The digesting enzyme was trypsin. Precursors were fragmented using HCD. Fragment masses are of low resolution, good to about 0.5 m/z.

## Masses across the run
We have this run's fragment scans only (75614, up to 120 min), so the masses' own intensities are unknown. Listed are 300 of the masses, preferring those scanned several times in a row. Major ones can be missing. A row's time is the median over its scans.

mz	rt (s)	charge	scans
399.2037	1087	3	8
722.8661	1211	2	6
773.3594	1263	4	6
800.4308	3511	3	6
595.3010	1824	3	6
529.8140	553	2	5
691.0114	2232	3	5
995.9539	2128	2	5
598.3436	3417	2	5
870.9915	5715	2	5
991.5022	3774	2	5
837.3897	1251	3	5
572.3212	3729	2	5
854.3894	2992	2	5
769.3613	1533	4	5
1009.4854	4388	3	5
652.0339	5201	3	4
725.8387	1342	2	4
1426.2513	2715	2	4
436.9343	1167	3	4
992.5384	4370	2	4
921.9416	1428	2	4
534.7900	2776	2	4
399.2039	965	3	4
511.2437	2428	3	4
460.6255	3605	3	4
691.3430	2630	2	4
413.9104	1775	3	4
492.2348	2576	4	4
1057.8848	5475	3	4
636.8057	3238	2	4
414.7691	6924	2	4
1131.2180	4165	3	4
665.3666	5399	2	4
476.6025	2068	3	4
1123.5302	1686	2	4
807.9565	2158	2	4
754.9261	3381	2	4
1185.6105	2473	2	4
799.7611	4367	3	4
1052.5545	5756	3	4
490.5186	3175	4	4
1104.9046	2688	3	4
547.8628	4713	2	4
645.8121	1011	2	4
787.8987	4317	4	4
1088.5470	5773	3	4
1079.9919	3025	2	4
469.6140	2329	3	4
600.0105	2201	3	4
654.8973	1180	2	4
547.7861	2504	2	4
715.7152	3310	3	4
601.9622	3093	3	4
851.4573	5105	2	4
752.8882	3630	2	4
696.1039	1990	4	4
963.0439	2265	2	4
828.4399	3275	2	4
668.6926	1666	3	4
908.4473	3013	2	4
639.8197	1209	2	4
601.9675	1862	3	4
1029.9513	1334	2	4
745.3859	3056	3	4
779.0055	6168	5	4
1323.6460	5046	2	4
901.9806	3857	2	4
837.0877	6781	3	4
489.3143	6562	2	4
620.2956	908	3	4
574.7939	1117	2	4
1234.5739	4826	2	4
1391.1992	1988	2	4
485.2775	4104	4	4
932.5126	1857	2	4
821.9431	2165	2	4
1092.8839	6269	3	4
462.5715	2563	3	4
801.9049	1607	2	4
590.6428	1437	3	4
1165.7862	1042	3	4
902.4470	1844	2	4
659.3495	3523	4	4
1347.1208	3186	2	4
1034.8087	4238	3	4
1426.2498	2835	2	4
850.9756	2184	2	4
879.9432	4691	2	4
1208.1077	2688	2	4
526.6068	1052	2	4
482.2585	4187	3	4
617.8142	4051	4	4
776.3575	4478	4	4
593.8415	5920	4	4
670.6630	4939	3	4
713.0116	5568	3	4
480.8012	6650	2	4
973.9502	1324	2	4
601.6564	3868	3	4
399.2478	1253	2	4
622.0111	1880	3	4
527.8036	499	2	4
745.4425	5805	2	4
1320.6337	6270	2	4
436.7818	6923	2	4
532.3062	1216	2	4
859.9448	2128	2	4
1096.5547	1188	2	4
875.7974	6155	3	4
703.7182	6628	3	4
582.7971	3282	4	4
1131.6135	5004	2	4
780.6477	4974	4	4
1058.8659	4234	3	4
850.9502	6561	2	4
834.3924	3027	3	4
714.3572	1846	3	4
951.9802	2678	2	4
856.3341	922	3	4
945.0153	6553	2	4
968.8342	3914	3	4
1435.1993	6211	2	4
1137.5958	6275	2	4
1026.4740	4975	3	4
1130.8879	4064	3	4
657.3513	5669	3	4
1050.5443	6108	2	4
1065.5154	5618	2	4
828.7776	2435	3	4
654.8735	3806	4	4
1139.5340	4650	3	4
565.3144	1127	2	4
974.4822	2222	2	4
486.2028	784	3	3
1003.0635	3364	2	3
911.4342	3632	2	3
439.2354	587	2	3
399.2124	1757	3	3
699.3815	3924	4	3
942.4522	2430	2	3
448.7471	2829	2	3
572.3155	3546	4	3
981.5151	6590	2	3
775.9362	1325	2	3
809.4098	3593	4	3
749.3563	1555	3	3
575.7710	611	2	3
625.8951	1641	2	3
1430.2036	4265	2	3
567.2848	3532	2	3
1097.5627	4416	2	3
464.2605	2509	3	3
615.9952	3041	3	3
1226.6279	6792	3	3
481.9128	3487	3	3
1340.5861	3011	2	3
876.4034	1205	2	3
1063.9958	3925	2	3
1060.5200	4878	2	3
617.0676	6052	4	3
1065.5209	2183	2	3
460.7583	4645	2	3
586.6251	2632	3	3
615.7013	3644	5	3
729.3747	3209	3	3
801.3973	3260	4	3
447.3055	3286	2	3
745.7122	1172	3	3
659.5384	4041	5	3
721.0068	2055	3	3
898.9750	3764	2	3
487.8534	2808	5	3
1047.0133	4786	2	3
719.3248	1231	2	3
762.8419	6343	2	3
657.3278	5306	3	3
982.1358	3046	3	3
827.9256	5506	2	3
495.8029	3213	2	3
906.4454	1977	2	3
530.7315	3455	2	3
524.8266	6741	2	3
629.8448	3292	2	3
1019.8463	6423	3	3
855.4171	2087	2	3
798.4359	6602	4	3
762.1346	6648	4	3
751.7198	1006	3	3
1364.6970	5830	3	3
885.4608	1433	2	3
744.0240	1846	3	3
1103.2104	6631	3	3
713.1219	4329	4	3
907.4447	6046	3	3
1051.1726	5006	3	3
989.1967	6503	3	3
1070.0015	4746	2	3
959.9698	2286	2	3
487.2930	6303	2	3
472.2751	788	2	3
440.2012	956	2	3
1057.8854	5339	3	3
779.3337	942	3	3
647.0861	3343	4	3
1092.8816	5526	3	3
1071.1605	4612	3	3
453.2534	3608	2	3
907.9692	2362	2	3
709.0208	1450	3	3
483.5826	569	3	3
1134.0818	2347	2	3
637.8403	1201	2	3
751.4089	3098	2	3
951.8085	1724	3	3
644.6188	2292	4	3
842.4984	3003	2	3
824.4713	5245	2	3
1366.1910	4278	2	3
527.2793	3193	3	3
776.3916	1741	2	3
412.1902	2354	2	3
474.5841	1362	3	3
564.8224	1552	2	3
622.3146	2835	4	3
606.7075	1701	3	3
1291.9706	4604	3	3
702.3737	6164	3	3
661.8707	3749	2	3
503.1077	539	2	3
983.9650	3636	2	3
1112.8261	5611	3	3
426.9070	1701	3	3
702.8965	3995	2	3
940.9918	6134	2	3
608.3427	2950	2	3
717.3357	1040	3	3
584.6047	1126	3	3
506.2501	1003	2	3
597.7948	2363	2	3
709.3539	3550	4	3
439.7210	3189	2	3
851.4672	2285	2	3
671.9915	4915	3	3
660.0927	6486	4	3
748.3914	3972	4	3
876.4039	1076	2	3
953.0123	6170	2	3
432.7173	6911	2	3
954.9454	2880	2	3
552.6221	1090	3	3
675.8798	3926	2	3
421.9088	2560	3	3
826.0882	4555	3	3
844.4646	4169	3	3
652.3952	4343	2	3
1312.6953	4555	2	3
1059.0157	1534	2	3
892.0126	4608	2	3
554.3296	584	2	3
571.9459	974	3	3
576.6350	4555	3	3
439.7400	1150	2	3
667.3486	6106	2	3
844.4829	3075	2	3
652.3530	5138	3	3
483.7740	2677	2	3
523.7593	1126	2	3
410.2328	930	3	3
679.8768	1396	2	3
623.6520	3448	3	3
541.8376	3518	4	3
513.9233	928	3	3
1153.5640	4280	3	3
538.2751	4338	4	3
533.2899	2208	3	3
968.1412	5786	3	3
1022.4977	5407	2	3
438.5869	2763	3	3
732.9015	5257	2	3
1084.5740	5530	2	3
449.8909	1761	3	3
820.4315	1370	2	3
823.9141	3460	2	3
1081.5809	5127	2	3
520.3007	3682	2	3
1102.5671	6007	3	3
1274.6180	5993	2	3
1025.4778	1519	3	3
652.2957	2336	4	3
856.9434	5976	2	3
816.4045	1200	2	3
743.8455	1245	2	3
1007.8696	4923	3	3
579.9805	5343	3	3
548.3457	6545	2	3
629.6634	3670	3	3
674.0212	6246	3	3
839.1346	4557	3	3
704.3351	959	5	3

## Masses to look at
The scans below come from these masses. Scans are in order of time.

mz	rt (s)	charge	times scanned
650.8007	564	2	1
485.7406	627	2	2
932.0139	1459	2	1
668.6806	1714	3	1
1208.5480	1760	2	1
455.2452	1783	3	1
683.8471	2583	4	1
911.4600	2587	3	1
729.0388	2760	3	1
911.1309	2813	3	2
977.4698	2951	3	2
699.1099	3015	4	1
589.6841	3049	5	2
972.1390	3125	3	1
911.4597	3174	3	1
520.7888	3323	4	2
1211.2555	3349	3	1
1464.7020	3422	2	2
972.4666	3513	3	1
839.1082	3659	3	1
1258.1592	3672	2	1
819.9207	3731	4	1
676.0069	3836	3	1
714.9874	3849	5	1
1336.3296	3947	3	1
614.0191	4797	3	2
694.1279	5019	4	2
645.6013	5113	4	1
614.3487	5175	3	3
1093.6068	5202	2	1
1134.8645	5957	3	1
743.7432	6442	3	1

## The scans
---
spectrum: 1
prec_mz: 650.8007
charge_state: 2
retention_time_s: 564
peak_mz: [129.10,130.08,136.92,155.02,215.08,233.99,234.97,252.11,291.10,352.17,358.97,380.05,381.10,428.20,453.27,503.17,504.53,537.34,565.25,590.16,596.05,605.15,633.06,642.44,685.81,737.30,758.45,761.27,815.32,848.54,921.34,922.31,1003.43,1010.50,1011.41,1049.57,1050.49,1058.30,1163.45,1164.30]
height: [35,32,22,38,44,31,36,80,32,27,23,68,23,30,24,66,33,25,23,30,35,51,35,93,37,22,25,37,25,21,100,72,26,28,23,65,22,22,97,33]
Putative peptide: HNGAP(ox)AFSPDGSK (75%) / none of these (25%)
Peak assignments:
129.10 y1-H2O
233.99 y2 or b2-H2O
234.97 b2-NH3
252.11 b2
291.10 y3
352.17 a4
380.05 b4
381.10 b4 13C
503.17 y5
590.16 y6
737.30 y7
921.34 y9
922.31 y9 13C
1010.50 b10
1011.41 b10 13C
1049.57 y11
1050.49 y11 13C
1163.45 y12
1164.30 y12 13C

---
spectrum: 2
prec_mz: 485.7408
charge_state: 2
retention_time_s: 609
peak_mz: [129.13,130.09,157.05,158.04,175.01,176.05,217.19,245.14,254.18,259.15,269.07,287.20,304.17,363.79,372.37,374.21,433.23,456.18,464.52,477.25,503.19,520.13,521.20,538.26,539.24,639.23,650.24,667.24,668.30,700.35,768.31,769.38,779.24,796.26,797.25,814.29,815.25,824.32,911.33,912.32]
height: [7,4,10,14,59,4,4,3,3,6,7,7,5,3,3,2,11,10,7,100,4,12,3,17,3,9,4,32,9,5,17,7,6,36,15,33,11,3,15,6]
Putative peptide: RFESFER (99%)
Peak assignments:
129.13 a1
157.05 y1-H2O
158.04 y1-NH3
175.01 y1
433.23 b3
503.19 b4-NH3
520.13 b4
538.26 y4
539.24 y4 13C
639.23 a5
667.24 y5
668.30 y5 13C
768.31 a6
779.24 b6-NH3
796.26 b6
814.29 y6
815.25 y6 13C

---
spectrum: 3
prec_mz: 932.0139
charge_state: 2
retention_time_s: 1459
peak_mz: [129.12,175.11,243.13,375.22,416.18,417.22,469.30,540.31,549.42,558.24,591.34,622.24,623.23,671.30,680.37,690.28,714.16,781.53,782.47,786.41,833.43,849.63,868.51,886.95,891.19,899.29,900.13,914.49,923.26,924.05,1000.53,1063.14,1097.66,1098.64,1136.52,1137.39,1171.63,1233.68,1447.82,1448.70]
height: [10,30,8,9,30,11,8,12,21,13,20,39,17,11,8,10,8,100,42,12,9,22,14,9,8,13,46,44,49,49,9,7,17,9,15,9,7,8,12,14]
Putative peptide: VVNRHGTISLTGPDLQR (90%)
Peak assignments:
175.11 y1
416.18 y3
417.22 y3 13C
469.30 b4
786.41 y7
833.43 y15^2
899.29 y8
923.26 p-H2O^2
1447.82 b14

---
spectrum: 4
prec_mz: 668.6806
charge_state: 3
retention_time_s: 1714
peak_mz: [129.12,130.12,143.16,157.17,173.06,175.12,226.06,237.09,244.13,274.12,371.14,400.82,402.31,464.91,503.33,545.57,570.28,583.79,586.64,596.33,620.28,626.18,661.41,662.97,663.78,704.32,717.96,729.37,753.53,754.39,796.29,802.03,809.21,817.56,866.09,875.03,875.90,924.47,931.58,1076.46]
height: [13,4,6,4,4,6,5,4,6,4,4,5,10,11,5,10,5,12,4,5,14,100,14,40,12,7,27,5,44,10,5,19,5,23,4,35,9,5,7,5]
Putative peptide: AAIDKALSNNMTRDTLNR (99%)
Peak assignments:
143.16 b2
157.17 y1-H2O
175.12 y1
371.14 b4
402.31 y3
503.33 y4
545.57 y14^3
570.28 b6
583.79 y15^3
661.41 y11^2
662.97 p-H2O^3
717.96 y12^2
753.53 y13^2
802.03 b15^2
817.56 y14^2
866.09 y15-H2O^2
875.03 y15^2
931.58 y16^2

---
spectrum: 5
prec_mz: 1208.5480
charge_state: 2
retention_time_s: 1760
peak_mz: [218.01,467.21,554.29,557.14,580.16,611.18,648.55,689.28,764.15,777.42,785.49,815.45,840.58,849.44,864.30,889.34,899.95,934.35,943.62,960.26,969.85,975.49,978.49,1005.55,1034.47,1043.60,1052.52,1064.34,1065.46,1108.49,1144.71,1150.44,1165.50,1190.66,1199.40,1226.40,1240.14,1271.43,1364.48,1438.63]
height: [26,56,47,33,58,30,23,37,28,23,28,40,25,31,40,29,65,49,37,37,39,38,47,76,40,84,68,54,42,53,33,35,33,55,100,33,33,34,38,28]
Putative peptide: AEEHISSSHGDVDYAQ(deam)ASAELAK (98%)
Peak assignments:
218.01 y2
467.21 b4
580.16 b5
689.28 y7
764.15 b14^2
889.34 y9
899.95 b17^2
943.62 b18^2
975.49 y19^2
978.49 b9
1052.52 y10
1108.49 y21^2
1150.44 b11
1199.40 p-H2O^2
1364.48 b13
1438.63 y14

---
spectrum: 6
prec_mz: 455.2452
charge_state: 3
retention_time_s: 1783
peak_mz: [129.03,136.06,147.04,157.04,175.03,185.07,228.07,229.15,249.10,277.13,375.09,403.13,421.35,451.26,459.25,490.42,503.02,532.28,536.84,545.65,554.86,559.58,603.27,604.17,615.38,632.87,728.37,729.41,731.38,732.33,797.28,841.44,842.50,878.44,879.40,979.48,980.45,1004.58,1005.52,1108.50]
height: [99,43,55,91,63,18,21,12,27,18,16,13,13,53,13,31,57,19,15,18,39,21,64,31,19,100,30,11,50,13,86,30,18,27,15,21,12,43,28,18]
Putative peptide: VGVETFKAEVER (99%)
Peak assignments:
129.03 a2
157.04 b2
175.03 y1
228.07 a3
403.13 y3
490.42 y8^2
532.28 y4
554.86 y9^2
603.27 y5
604.17 y5 13C
632.87 y11^2
731.38 y6
732.33 y6 13C
878.44 y7
879.40 y7 13C
979.48 y8
980.45 y8 13C
1108.50 y9

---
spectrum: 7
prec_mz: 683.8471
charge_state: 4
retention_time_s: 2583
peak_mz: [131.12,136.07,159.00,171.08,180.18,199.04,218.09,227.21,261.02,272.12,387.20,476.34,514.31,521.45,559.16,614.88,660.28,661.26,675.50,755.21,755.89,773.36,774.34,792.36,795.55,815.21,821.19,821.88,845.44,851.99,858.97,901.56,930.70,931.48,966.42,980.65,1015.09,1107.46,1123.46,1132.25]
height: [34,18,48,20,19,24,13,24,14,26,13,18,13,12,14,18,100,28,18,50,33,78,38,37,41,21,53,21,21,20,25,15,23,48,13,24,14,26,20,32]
Putative peptide: SALPTPHEIRN(deam)HLDDYVIGQEQAK (30%) / SALPTPHEIR(cit)NHLDDYVIGQEQAK (10%) / none of these (60%)
Peak assignments, taking the likeliest candidate:
131.12 a2
136.07 Imm-Y
159.00 b2
218.09 y2
272.12 b3
387.20 y7^2
660.28 y6
661.26 y6 13C
755.21 y19^3
773.36 y7
774.34 y7 13C
792.36 b14^2
821.19 y21^3
858.97 y22^3
980.65 b17^2
1015.09 y17^2
1132.25 y19^2

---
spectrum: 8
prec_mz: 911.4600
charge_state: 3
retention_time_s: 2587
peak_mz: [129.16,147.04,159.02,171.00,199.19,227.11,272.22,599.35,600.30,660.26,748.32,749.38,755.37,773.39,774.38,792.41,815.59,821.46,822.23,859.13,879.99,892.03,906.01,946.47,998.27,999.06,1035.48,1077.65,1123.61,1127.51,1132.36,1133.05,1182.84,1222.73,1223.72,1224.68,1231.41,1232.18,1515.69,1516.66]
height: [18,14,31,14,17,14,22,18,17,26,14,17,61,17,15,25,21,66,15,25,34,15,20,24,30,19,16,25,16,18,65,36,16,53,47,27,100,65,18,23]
Putative peptide: SALPTPHEIR(cit)NHLDDYVIGQEQAK (45%) / SALPTPHEIRN(deam)HLDDYVIGQEQAK (40%) / none of these (15%)
Peak assignments, taking the likeliest candidate:
129.16 y1-H2O
147.04 y1
159.02 b2
272.22 b3
660.26 y6
755.37 y19^3 or y7-H2O
773.39 y7
815.59 y14^2
821.46 y21^3
859.13 y22^3
946.47 b9
1035.48 y9
1132.36 y19^2
1182.84 y20^2
1231.41 y21^2
1515.69 y13

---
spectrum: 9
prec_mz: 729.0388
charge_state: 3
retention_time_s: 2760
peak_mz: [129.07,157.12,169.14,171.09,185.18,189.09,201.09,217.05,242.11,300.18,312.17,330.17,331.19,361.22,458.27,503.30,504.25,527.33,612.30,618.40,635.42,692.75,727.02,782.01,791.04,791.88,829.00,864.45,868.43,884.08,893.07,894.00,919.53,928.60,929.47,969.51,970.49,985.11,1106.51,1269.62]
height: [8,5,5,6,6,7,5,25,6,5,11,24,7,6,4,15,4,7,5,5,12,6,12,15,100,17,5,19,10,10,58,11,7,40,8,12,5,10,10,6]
Putative peptide: TDLAGFPVDYHTHLDSLRK (99%)
Peak assignments:
129.07 y1-H2O
189.09 a2
201.09 b4^2
217.05 b2
312.17 b3-H2O
330.17 b3
458.27 b5
503.30 y4
504.25 y4 13C
618.40 y5
635.42 y10^2
692.75 y11^2
782.01 y13-H2O^2
791.04 y13^2
864.45 y14^2
868.43 y7
884.08 y15-H2O^2
893.07 y15^2
919.53 y16-H2O^2
928.60 y16^2
969.51 y8
970.49 y8 13C
985.11 y17^2
1106.51 y9
1269.62 y10

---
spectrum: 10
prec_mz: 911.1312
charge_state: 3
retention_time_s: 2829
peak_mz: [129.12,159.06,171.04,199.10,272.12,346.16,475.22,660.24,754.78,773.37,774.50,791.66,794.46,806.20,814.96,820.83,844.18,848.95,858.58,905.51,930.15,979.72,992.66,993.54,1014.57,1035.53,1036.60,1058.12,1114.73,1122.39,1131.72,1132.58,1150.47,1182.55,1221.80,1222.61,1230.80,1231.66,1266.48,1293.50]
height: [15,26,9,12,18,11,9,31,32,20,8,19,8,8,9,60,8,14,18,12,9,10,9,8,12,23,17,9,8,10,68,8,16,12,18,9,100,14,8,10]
Putative peptide: SALPTPHEIRNHLDDYVIGQEQAK (99%)
Peak assignments:
129.12 y1-H2O
159.06 b2
272.12 b3
346.16 y3
475.22 y4
660.24 y6
754.78 y19^3
773.37 y7
774.50 y7 13C
791.66 b14^2
806.20 y14-H2O^2
820.83 y21^3
848.95 b15^2
858.58 y22^3
1014.57 y17^2
1035.53 y9
1131.72 y19^2
1150.47 y10
1182.55 y20^2
1221.80 y21-H2O^2
1230.80 y21^2
1293.50 b23^2

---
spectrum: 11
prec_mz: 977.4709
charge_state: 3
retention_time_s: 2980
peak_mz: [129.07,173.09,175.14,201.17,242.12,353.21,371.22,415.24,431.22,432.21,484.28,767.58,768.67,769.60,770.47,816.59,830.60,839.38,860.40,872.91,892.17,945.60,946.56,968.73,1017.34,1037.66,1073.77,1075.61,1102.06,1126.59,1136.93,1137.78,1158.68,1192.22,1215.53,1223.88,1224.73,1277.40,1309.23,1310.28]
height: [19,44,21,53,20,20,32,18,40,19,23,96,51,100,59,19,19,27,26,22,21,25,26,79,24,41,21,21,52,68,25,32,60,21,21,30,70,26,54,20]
Putative peptide: SIIGLMIESNIHEGNQSSEQPRSEM(ox)K (90%)
Peak assignments:
129.07 y1-H2O
173.09 a2
201.17 b2
353.21 b4-H2O
371.22 b4
484.28 b5
816.59 y21^3
839.38 b8-H2O
860.40 b16-NH3^2 or b16-H2O^2
1037.66 y18^2
1075.61 b20-H2O^2
1102.06 y19^2
1158.68 y20^2
1215.53 y21-NH3^2 or y21-H2O^2
1223.88 y21^2
1309.23 y23^2

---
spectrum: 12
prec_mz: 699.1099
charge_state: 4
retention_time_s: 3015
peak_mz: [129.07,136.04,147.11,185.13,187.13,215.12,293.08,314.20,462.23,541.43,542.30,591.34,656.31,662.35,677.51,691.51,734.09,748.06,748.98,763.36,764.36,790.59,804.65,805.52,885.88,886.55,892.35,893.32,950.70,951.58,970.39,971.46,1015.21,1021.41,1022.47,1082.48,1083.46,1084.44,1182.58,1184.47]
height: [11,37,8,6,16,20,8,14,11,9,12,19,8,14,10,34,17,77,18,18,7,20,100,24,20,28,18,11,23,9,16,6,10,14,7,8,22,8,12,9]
Putative peptide: AITEQRRPASEAALLYEETAESVEK as its M+2 isotope (98%)
Peak assignments:
129.07 y1-H2O
136.04 Imm-Y
147.11 y1
185.13 b2
462.23 y4
591.34 y5
656.31 b12^2
662.35 y6
691.51 b13^2
748.06 b14^2
763.36 y7
764.36 y7 13C
804.65 b15^2
885.88 b16^2
892.35 y8
893.32 y8 13C
950.70 b17^2
1015.21 b18^2
1021.41 y9
1022.47 y9 13C
1184.47 y10

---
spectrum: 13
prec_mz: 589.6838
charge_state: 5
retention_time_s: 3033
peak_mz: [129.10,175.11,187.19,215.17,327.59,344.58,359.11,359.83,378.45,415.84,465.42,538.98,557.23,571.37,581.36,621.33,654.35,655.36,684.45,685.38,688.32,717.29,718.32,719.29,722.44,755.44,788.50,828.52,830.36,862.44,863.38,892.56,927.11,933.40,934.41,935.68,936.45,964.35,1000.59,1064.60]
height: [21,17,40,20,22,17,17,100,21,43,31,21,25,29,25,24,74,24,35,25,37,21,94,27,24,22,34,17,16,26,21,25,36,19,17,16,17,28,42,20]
Putative peptide: MRHYEIVFMVHPDQSEQVPGM(ox)IER (99%)
Peak assignments:
175.11 y1
359.11 b5^2
415.84 b6^2
465.42 b7^2
538.98 b8^2
571.37 b4-NH3
581.36 y10^2
621.33 y5
717.29 b5
718.32 y6
719.29 y6 13C
722.44 b11^2
828.52 b13^2
830.36 b6
892.56 b14^2
927.11 b15-H2O^2
1000.59 b16^2
1064.60 b17^2

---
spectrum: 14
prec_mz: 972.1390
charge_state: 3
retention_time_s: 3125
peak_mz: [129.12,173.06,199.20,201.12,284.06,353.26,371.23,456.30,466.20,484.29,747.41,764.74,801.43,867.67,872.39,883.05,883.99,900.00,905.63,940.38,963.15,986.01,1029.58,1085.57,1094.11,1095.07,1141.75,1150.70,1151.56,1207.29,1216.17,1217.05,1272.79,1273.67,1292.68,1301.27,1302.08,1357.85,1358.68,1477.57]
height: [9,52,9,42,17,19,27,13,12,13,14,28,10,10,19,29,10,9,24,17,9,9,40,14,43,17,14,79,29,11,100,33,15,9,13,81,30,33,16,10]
Compared with scan 11, this peptide measures about 16.00 Da lighter. The peaks in common include that scan's b2, b4 and b5. Moved by the same mass, divided by the ion's charge: that scan's y18^2 to 1029.58, y19^2 to 1094.11, y20^2 to 1150.70, y21^2 to 1216.17, y23^2 to 1301.27.
Putative peptide: SIIGLMIESNIHEGNQSSEQPRSEMK (90%)
Peak assignments:
129.12 y1-H2O
173.06 a2
201.12 b2
353.26 b4-H2O
371.23 b4
456.30 a5
466.20 b5-H2O
484.29 b5
747.41 y6
872.39 y15^2
905.63 y24^3
986.01 y17^2
1029.58 y18^2
1094.11 y19^2
1141.75 y20-H2O^2
1150.70 y20^2
1207.29 y21-H2O^2
1216.17 y21^2
1272.79 y22^2
1301.27 y23^2
1357.85 y24^2
1477.57 y13

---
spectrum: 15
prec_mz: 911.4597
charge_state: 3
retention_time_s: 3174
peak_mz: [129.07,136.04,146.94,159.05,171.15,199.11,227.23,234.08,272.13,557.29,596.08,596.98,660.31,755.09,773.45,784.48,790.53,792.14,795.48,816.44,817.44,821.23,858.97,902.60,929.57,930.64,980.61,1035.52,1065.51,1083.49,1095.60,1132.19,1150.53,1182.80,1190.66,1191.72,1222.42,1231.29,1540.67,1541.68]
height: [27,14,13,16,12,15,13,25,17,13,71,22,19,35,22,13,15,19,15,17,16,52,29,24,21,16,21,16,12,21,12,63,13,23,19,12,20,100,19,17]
Compared with scan 10, the neutral mass is about 0.99 Da heavier. The peaks in common include that scan's y9, y10, y19^2, y19^3, y20^2, y21^2, y21^3 and y22^3.
Putative peptide: SALPTPHEIRN(deam)HLDDYVIGQEQAK (85%) / none of these (15%)
Peak assignments:
129.07 y1-H2O
136.04 Imm-Y
146.94 y1
159.05 b2
272.13 b3
660.31 y6
755.09 y19^3
773.45 y7
792.14 b14^2
821.23 y21^3
858.97 y22^3
980.61 b17^2
1035.52 y9
1065.51 b19^2
1083.49 y18^2
1132.19 y19^2
1150.53 y10
1182.80 y20^2
1231.29 y21^2

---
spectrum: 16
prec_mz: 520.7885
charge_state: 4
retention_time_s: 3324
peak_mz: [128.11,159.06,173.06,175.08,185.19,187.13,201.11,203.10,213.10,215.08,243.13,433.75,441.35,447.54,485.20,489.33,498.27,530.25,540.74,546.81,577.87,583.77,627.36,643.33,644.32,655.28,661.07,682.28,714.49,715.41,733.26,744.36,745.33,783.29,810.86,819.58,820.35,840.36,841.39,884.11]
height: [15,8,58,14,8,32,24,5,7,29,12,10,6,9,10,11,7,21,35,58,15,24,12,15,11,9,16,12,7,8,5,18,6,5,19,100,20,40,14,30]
Putative peptide: VTLEPLERGFGHTLGNALR (99%)
Peak assignments:
173.06 a2
175.08 y1
201.11 b2
433.75 y12^3
441.35 y8^2
489.33 b9-H2O^2
498.27 b9^2
530.25 y5
546.81 y15^3
627.36 y17^3
643.33 y6
661.07 y18^3
714.49 y13^2
744.36 y7
745.33 y7 13C
810.86 y15-NH3^2 or y15-H2O^2
819.58 y15^2
884.11 y16^2

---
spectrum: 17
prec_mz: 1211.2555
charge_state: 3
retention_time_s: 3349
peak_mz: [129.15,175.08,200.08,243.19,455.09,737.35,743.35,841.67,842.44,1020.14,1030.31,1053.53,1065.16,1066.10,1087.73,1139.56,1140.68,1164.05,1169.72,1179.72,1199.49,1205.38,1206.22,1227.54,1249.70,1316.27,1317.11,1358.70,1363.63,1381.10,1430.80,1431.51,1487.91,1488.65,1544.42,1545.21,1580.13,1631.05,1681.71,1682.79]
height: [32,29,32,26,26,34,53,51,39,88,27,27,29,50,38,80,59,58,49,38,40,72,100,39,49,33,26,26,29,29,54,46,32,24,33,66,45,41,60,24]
Putative peptide: AAGATTANITQAIEQMRGGESVN(deam)DQGAEDQRQALK as its M+1 isotope (80%) / none of these (20%)
Peak assignments:
129.15 y1-H2O
200.08 b3
243.19 y2-NH3 or a4
455.09 b6-H2O
737.35 y13^2
743.35 y6
1030.31 y19^2 or b21^2
1053.53 b12-H2O or y29^3
1249.70 b25-H2O^2
1316.27 y24^2
1358.70 y12
1430.80 y26^2
1544.42 y28^2
1580.13 y29^2

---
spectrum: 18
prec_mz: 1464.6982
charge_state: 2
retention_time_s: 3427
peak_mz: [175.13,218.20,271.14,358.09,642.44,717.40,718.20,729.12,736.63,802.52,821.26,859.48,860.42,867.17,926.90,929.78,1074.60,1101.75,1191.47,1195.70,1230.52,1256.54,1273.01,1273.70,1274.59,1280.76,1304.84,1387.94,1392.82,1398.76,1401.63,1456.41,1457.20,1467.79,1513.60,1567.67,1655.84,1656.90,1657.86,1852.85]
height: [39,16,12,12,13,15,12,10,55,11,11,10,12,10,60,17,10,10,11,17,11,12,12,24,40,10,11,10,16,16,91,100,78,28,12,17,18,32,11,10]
Putative peptide: MRHYEIVFMVHPDQSEQVPGMIER (90%)
Peak assignments:
175.13 y1
271.14 b2-NH3
717.40 b5
802.52 a6
926.90 y16^2
1273.70 y11
1467.79 y13-H2O
1655.84 b13
1852.85 y16

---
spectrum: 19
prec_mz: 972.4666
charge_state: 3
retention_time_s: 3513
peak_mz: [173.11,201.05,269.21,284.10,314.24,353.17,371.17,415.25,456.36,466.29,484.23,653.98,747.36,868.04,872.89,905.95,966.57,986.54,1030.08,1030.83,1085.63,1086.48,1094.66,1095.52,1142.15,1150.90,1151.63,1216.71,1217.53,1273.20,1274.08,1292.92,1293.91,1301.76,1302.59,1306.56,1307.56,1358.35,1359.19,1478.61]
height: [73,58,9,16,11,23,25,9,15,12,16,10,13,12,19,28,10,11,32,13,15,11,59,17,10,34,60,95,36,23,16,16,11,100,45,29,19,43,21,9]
Relative to scan 14, the neutral mass is about 0.98 Da heavier. The peaks in common include that scan's b5, y6, y15^2, y20^2, y22^2, y23^2, y24^2 and y24^3.
Putative peptide: SIIGLMIESNIHEGN(deam)QSSEQPRSEMK (70%) / SIIGLMIESNIHEGNQSSEQ(deam)PRSEMK (10%) / SIIGLMIESNIHEGNQ(deam)SSEQPRSEMK (10%)
Peak assignments, taking the likeliest candidate:
173.11 a2
201.05 b2
314.24 b3
353.17 b4-H2O
371.17 b4
456.36 a5
466.29 b5-H2O
484.23 b5
653.98 y11^2
747.36 y6
868.04 y23^3
872.89 y15^2
905.95 y24^3
966.57 p-H2O^3
986.54 y17^2
1030.08 y18^2
1094.66 y19^2
1142.15 y20-H2O^2
1150.90 y20^2
1216.71 y21^2
1273.20 y22^2
1301.76 y23^2
1306.56 y11
1307.56 y11 13C
1358.35 y24^2
1478.61 y13

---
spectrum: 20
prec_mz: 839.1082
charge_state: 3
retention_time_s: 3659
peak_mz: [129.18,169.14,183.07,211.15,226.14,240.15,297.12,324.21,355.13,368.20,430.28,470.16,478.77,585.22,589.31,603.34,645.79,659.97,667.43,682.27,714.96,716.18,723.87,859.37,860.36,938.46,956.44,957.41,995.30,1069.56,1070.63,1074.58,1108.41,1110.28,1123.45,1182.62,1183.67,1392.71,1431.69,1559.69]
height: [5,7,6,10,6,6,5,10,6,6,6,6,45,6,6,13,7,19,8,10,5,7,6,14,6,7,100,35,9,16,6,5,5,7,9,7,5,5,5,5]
Putative peptide: GAPAADDDKGPQPLLLPPSTALDGAK (90%)
Peak assignments:
226.14 b3
297.12 b4
368.20 b5
430.28 y9^2
478.77 y10^2
667.43 b14^2
714.96 b15-H2O^2
723.87 b15^2
859.37 y9
860.36 y9 13C
938.46 y10-H2O
956.44 y10
957.41 y10 13C
995.30 b11
1069.56 y11
1070.63 y11 13C
1074.58 y21^2
1110.28 y22^2
1123.45 b12
1182.62 y12
1183.67 y12 13C
1392.71 y14
1559.69 b16

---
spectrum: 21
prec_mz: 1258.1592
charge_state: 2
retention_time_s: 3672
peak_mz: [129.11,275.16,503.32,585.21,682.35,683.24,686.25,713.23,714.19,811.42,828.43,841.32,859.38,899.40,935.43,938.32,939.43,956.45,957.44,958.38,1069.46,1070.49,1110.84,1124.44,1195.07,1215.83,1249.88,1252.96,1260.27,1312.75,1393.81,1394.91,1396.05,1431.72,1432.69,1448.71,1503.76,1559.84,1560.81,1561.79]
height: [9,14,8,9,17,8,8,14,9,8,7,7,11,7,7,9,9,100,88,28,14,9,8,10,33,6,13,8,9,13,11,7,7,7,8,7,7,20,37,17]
The same neutral mass as scan 20, at another charge and at about the same time. Recurring here: scan 20's b16, y9, y10 and y11.
Putative peptide: GAPAADDDKGPQPLLLPPSTALDGAK (90%)
Peak assignments:
129.11 b2 or y1-H2O
275.16 y3
503.32 y5
713.23 b8
859.38 y9
939.43 y10-NH3
956.45 y10
1069.46 y11
1070.49 y11 13C
1503.76 y15-NH3
1559.84 b16

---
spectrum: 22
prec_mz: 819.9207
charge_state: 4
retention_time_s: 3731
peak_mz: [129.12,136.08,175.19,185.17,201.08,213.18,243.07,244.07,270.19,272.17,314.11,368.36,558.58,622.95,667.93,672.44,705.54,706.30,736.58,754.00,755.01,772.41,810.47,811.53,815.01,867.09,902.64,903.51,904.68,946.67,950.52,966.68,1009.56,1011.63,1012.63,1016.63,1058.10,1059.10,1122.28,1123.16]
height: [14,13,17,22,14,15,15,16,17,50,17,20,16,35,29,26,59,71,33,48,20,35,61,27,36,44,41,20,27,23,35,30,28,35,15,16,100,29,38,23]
Putative peptide: LEALHERHEEVQALLGDAQTIADQERFR as its M+2 isotope (90%) / LEALHERHEEVQ(deam)ALLGDAQTIADQERFR as its M+1 isotope (5%)
Peak assignments, taking the likeliest candidate:
175.19 y1
243.07 b2
314.11 b3
368.36 y5^2
558.58 b9^2
622.95 b10^2
667.93 y11^2
672.44 b11^2
736.58 b12^2
754.00 y13^2
810.47 y14^2
815.01 p-H2O^4
867.09 y15^2
902.64 y16^2
904.68 b16-H2O^2 or y23^3
950.52 y24^3
966.68 y17^2
1011.63 y26^3

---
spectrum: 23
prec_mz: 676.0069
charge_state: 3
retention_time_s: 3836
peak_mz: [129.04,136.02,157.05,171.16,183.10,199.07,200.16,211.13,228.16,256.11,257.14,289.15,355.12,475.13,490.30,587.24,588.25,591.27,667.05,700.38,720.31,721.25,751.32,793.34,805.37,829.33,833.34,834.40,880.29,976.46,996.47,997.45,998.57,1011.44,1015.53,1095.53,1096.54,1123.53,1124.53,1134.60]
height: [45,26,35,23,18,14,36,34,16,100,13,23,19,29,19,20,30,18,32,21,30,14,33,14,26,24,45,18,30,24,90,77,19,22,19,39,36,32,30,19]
Putative peptide: KQQTVYGPLMEYIADNR (99%)
Peak assignments:
129.04 b2^2
136.02 Imm-Y
157.05 y1-H2O
289.15 y2
475.13 y4
588.25 y5
720.31 b12^2 or a6
751.32 y6
805.37 b7
880.29 y7
1011.44 y8
1015.53 b9

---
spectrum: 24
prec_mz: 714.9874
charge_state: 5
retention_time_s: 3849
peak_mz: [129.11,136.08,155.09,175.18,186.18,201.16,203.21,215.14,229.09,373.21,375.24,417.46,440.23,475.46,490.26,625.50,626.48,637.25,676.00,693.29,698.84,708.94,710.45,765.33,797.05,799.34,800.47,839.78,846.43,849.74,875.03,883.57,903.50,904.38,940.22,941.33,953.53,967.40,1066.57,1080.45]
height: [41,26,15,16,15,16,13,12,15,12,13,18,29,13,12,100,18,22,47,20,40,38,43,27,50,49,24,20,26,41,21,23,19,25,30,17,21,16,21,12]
Putative peptide: GDEDRILPAVNKGDALTLVELTPAQHFTKPPAR as its M+1 isotope (60%) / GDEDRILPAVDKGDALTLVELTPAQHFTKPPAR (30%)
Peak assignments, taking the likeliest candidate:
155.09 b2-H2O
175.18 y1
229.09 y2-NH3
440.23 y4
625.50 y11^2
676.00 y12^2
797.05 y14^2
799.34 b7
800.47 b7 13C
846.43 y15^2
883.57 b17^2
903.50 y16^2
940.22 b18^2
953.53 y8
967.40 b9
1066.57 b10

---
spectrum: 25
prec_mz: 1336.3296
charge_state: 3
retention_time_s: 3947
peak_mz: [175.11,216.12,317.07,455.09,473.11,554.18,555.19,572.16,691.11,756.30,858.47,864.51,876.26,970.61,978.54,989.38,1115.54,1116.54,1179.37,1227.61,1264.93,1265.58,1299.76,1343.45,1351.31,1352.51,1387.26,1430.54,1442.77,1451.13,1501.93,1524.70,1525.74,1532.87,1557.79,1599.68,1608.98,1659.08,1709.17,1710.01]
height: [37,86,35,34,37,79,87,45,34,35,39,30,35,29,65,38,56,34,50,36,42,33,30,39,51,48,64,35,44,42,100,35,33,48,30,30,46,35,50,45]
Putative peptide: TNTSSVTTTITQATATANTAN(deam)TENSPQALHNSQFLLTR (25%) / TNTSSVTTTITQATATAN(deam)TANTENSPQALHNSQFLLTR (20%) / TNTSSVTTTITQATATANTANTENSPQ(deam)ALHNSQFLLTR (20%) / TNTSSVTTTITQATATANTANTEN(deam)SPQALHNSQFLLTR (20%) / none of these (15%)
Peak assignments, taking the likeliest candidate:
175.11 y1
216.12 b2
317.07 b3
864.51 y7
978.54 y8
1115.54 y9
1116.54 y9 13C
1179.37 y21^2
1265.58 y23^2
1299.76 y11
1351.31 y25^2
1451.13 y27^2
1524.70 y13
1525.74 y13 13C
1557.79 y29^2
1659.08 y31^2
1709.17 y32^2

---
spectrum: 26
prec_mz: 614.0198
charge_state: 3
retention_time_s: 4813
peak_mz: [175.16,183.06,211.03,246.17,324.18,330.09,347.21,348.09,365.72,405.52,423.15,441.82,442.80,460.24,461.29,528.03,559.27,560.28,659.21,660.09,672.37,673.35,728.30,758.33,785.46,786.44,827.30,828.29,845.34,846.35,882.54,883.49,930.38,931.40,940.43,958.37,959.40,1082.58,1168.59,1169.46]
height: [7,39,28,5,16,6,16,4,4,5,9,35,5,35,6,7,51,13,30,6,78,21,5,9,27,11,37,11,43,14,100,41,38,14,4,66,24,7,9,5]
Putative peptide: WRSNDVSLPILVLTAR (99%)
Peak assignments:
175.16 y1
246.17 y2
347.21 y3
423.15 b7^2
441.82 y8^2
460.24 y4
461.29 y4 13C
528.03 b9^2
559.27 y5
560.28 y5 13C
659.21 b5
660.09 b5 13C
672.37 y6
673.35 y6 13C
758.33 b6
785.46 y7
786.44 y7 13C
827.30 y15^2 or b7-H2O
845.34 b7
846.35 b7 13C
882.54 y8
883.49 y8 13C
940.43 b8-H2O
958.37 b8
959.40 b8 13C
1082.58 y10
1168.59 b10
1169.46 b10 13C

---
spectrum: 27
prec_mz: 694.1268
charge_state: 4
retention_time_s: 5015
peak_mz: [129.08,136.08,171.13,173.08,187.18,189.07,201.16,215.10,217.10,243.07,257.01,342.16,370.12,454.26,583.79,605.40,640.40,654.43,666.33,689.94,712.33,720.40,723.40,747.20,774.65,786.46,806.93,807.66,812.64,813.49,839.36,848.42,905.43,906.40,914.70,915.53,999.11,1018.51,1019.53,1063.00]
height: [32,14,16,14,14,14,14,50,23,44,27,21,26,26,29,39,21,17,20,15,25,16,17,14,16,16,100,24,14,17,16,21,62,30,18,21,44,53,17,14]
Putative peptide: ELLPPVALLEKFPATEN(deam)AANTVAHAR (60%) / ELLPPVALLEKFPATENAAN(deam)TVAHAR (15%) / none of these (25%)
Peak assignments, taking the likeliest candidate:
215.10 a2
243.07 b2
454.26 y4
654.43 y6
689.94 p-H2O^4
712.33 y14^2
720.40 b7
774.65 y22^3
806.93 y23^3
839.36 y8
905.43 y17-H2O^2
914.70 y17^2
1018.51 y19-H2O^2
1063.00 y20^2

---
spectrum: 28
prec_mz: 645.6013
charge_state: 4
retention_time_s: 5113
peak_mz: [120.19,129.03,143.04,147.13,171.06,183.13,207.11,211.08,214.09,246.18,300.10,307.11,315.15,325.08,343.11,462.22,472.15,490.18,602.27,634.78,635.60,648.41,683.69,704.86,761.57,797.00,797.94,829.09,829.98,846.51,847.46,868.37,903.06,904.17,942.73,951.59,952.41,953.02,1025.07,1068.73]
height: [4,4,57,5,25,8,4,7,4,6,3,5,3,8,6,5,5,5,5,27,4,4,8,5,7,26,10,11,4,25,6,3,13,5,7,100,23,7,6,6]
Putative peptide: AVEGSSFPLVALLVRGDHELNEVK (99%)
Peak assignments:
120.19 Imm-F
129.03 y1-H2O
143.04 a2
147.13 y1
171.06 b2
246.18 y2
300.10 b3
472.15 y4-NH3
602.27 y5
634.78 y17^3
648.41 y11^2
704.86 y12^2
797.00 y14^2
846.51 y15^2
868.37 y7
903.06 y16^2
951.59 y17^2
1025.07 y18^2
1068.73 y19^2

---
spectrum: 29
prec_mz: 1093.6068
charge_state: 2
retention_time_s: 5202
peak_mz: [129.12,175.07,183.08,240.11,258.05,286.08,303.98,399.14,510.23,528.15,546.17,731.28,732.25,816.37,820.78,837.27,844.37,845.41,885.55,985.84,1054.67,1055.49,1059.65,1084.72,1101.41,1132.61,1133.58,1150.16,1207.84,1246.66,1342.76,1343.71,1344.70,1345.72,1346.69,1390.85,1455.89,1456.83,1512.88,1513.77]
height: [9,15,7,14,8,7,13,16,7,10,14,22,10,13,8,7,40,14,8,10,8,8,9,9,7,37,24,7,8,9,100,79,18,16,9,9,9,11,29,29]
Putative peptide: TDSIEKGLPIPVVITVYADR (99%)
Peak assignments:
175.07 y1
286.08 b3-H2O
303.98 b3
399.14 b4-H2O
528.15 b5-H2O
546.17 b5
731.28 b7
732.25 b7 13C
816.37 a8
820.78 y15^2
837.27 y7
844.37 b8
845.41 b8 13C
885.55 y16^2
985.84 y18^2
1054.67 b10
1084.72 p-H2O^2
1132.61 y10
1342.76 y12
1343.71 y12 13C
1455.89 y13
1512.88 y14
1513.77 y14 13C

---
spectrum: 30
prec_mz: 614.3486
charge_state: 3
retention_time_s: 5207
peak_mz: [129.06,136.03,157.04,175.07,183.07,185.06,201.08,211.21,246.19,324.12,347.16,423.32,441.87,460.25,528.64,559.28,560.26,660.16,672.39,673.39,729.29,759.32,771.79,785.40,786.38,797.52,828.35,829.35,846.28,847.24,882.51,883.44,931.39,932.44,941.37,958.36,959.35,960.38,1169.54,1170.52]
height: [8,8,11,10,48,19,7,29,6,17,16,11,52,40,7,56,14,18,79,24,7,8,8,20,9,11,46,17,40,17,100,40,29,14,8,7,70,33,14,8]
Relative to scan 26, the neutral mass is about 0.99 Da heavier. Recurring here: that scan's y2, y3, y4, y5, y6, y7, y8 and y8^2.
Putative peptide: WRSN(deam)DVSLPILVLTAR (85%) / none of these (15%)
Peak assignments:
157.04 y1-H2O
175.07 y1
246.19 y2
347.16 y3
441.87 y8^2
460.25 y4
528.64 b9^2
559.28 y5
560.26 y5 13C
660.16 b5
672.39 y6
673.39 y6 13C
759.32 b6
785.40 y7
786.38 y7 13C
828.35 y15^2 or b7-H2O
846.28 b7
847.24 b7 13C
882.51 y8
883.44 y8 13C
931.39 a8
941.37 b8-H2O
959.35 b8
960.38 b8 13C
1169.54 b10
1170.52 b10 13C

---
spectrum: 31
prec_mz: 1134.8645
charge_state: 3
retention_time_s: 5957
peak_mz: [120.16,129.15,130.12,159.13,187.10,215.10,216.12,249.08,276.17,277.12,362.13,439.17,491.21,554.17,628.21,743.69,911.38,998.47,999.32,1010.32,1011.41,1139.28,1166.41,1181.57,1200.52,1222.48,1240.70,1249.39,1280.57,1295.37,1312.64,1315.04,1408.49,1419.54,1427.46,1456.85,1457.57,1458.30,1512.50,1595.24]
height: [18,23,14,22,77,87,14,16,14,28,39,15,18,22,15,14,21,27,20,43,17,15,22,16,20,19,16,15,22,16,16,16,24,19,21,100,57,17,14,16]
Putative peptide: TLFEPGEMVRVNDGPFADFNGVVEEVDYEK (99%)
Peak assignments:
120.16 Imm-F
187.10 a2
215.10 b2
276.17 y2
362.13 b3
439.17 y3
491.21 b4
554.17 y4
628.21 b6-NH3
911.38 y7
1010.32 y8
1011.41 y8 13C
1166.41 y10
1200.52 y21^2
1240.70 y22-H2O^2
1249.39 y22^2
1280.57 y11
1315.04 y23^2
1408.49 y25^2
1427.46 y12
1456.85 y26^2

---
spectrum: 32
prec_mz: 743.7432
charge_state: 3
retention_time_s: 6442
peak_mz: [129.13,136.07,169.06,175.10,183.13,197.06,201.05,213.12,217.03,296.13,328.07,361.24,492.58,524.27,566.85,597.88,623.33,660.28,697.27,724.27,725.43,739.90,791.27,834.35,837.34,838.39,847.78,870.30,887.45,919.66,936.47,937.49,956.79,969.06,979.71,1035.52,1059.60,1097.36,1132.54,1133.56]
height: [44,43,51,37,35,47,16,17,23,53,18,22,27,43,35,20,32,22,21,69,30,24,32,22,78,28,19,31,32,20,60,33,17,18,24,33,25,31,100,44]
Relative to scan 29, the neutral mass is about 43.01 Da heavier. Recurring here: scan 29's y1, y7 and y10. Moved by the same mass: scan 29's b8 to 887.45, b10 to 1097.36.
Putative peptide: TDSIEK(carb)GLPIPVVITVYADR (75%) / none of these (25%)
Peak assignments:
136.07 Imm-Y
175.10 y1
217.03 b2
361.24 y3
492.58 b9^2
524.27 y4
566.85 y10^2
597.88 b11^2
623.33 y5 or y11^2
697.27 b13^2
724.27 y6
725.43 y6 13C
837.34 y7
838.39 y7 13C
887.45 b8
936.47 y8
937.49 y8 13C
1035.52 y9
1097.36 b10
1132.54 y10
1133.56 y10 13C

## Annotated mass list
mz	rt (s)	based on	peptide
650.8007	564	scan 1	HNGAP(ox)AFSPDGSK (uncertain)
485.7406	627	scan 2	RFESFER
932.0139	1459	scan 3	VVNRHGTISLTGPDLQR
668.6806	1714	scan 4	AAIDKALSNNMTRDTLNR
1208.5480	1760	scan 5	AEEHISSSHGDVDYAQ(deam)ASAELAK
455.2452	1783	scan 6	VGVETFKAEVER
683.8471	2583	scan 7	SALPTPHEIRN(deam)HLDDYVIGQEQAK (only a guess)
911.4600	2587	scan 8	SALPTPHEIR(cit)NHLDDYVIGQEQAK (site uncertain)
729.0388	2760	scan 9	TDLAGFPVDYHTHLDSLRK
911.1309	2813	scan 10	SALPTPHEIRNHLDDYVIGQEQAK
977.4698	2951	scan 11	SIIGLMIESNIHEGNQSSEQPRSEM(ox)K
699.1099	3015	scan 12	AITEQRRPASEAALLYEETAESVEK as its M+2 isotope
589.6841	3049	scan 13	MRHYEIVFMVHPDQSEQVPGM(ox)IER
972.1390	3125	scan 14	SIIGLMIESNIHEGNQSSEQPRSEMK
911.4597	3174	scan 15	SALPTPHEIRN(deam)HLDDYVIGQEQAK
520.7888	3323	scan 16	VTLEPLERGFGHTLGNALR
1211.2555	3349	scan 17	AAGATTANITQAIEQMRGGESVN(deam)DQGAEDQRQALK as its M+1 isotope (uncertain)
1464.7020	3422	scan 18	MRHYEIVFMVHPDQSEQVPGMIER
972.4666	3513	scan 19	SIIGLMIESNIHEGN(deam)QSSEQPRSEMK (site uncertain)
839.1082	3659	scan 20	GAPAADDDKGPQPLLLPPSTALDGAK
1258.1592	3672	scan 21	GAPAADDDKGPQPLLLPPSTALDGAK
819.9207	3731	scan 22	LEALHERHEEVQALLGDAQTIADQERFR as its M+2 isotope
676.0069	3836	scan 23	KQQTVYGPLMEYIADNR
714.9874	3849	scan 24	GDEDRILPAVNKGDALTLVELTPAQHFTKPPAR as its M+1 isotope (uncertain)
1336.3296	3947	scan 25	TNTSSVTTTITQATATANTAN(deam)TENSPQALHNSQFLLTR (site uncertain)
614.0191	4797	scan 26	WRSNDVSLPILVLTAR
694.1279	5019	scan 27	ELLPPVALLEKFPATEN(deam)AANTVAHAR (uncertain)
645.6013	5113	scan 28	AVEGSSFPLVALLVRGDHELNEVK
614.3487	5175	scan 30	WRSN(deam)DVSLPILVLTAR
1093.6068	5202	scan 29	TDSIEKGLPIPVVITVYADR
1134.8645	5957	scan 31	TLFEPGEMVRVNDGPFADFNGVVEEVDYEK
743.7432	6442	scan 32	TDSIEK(carb)GLPIPVVITVYADR (uncertain)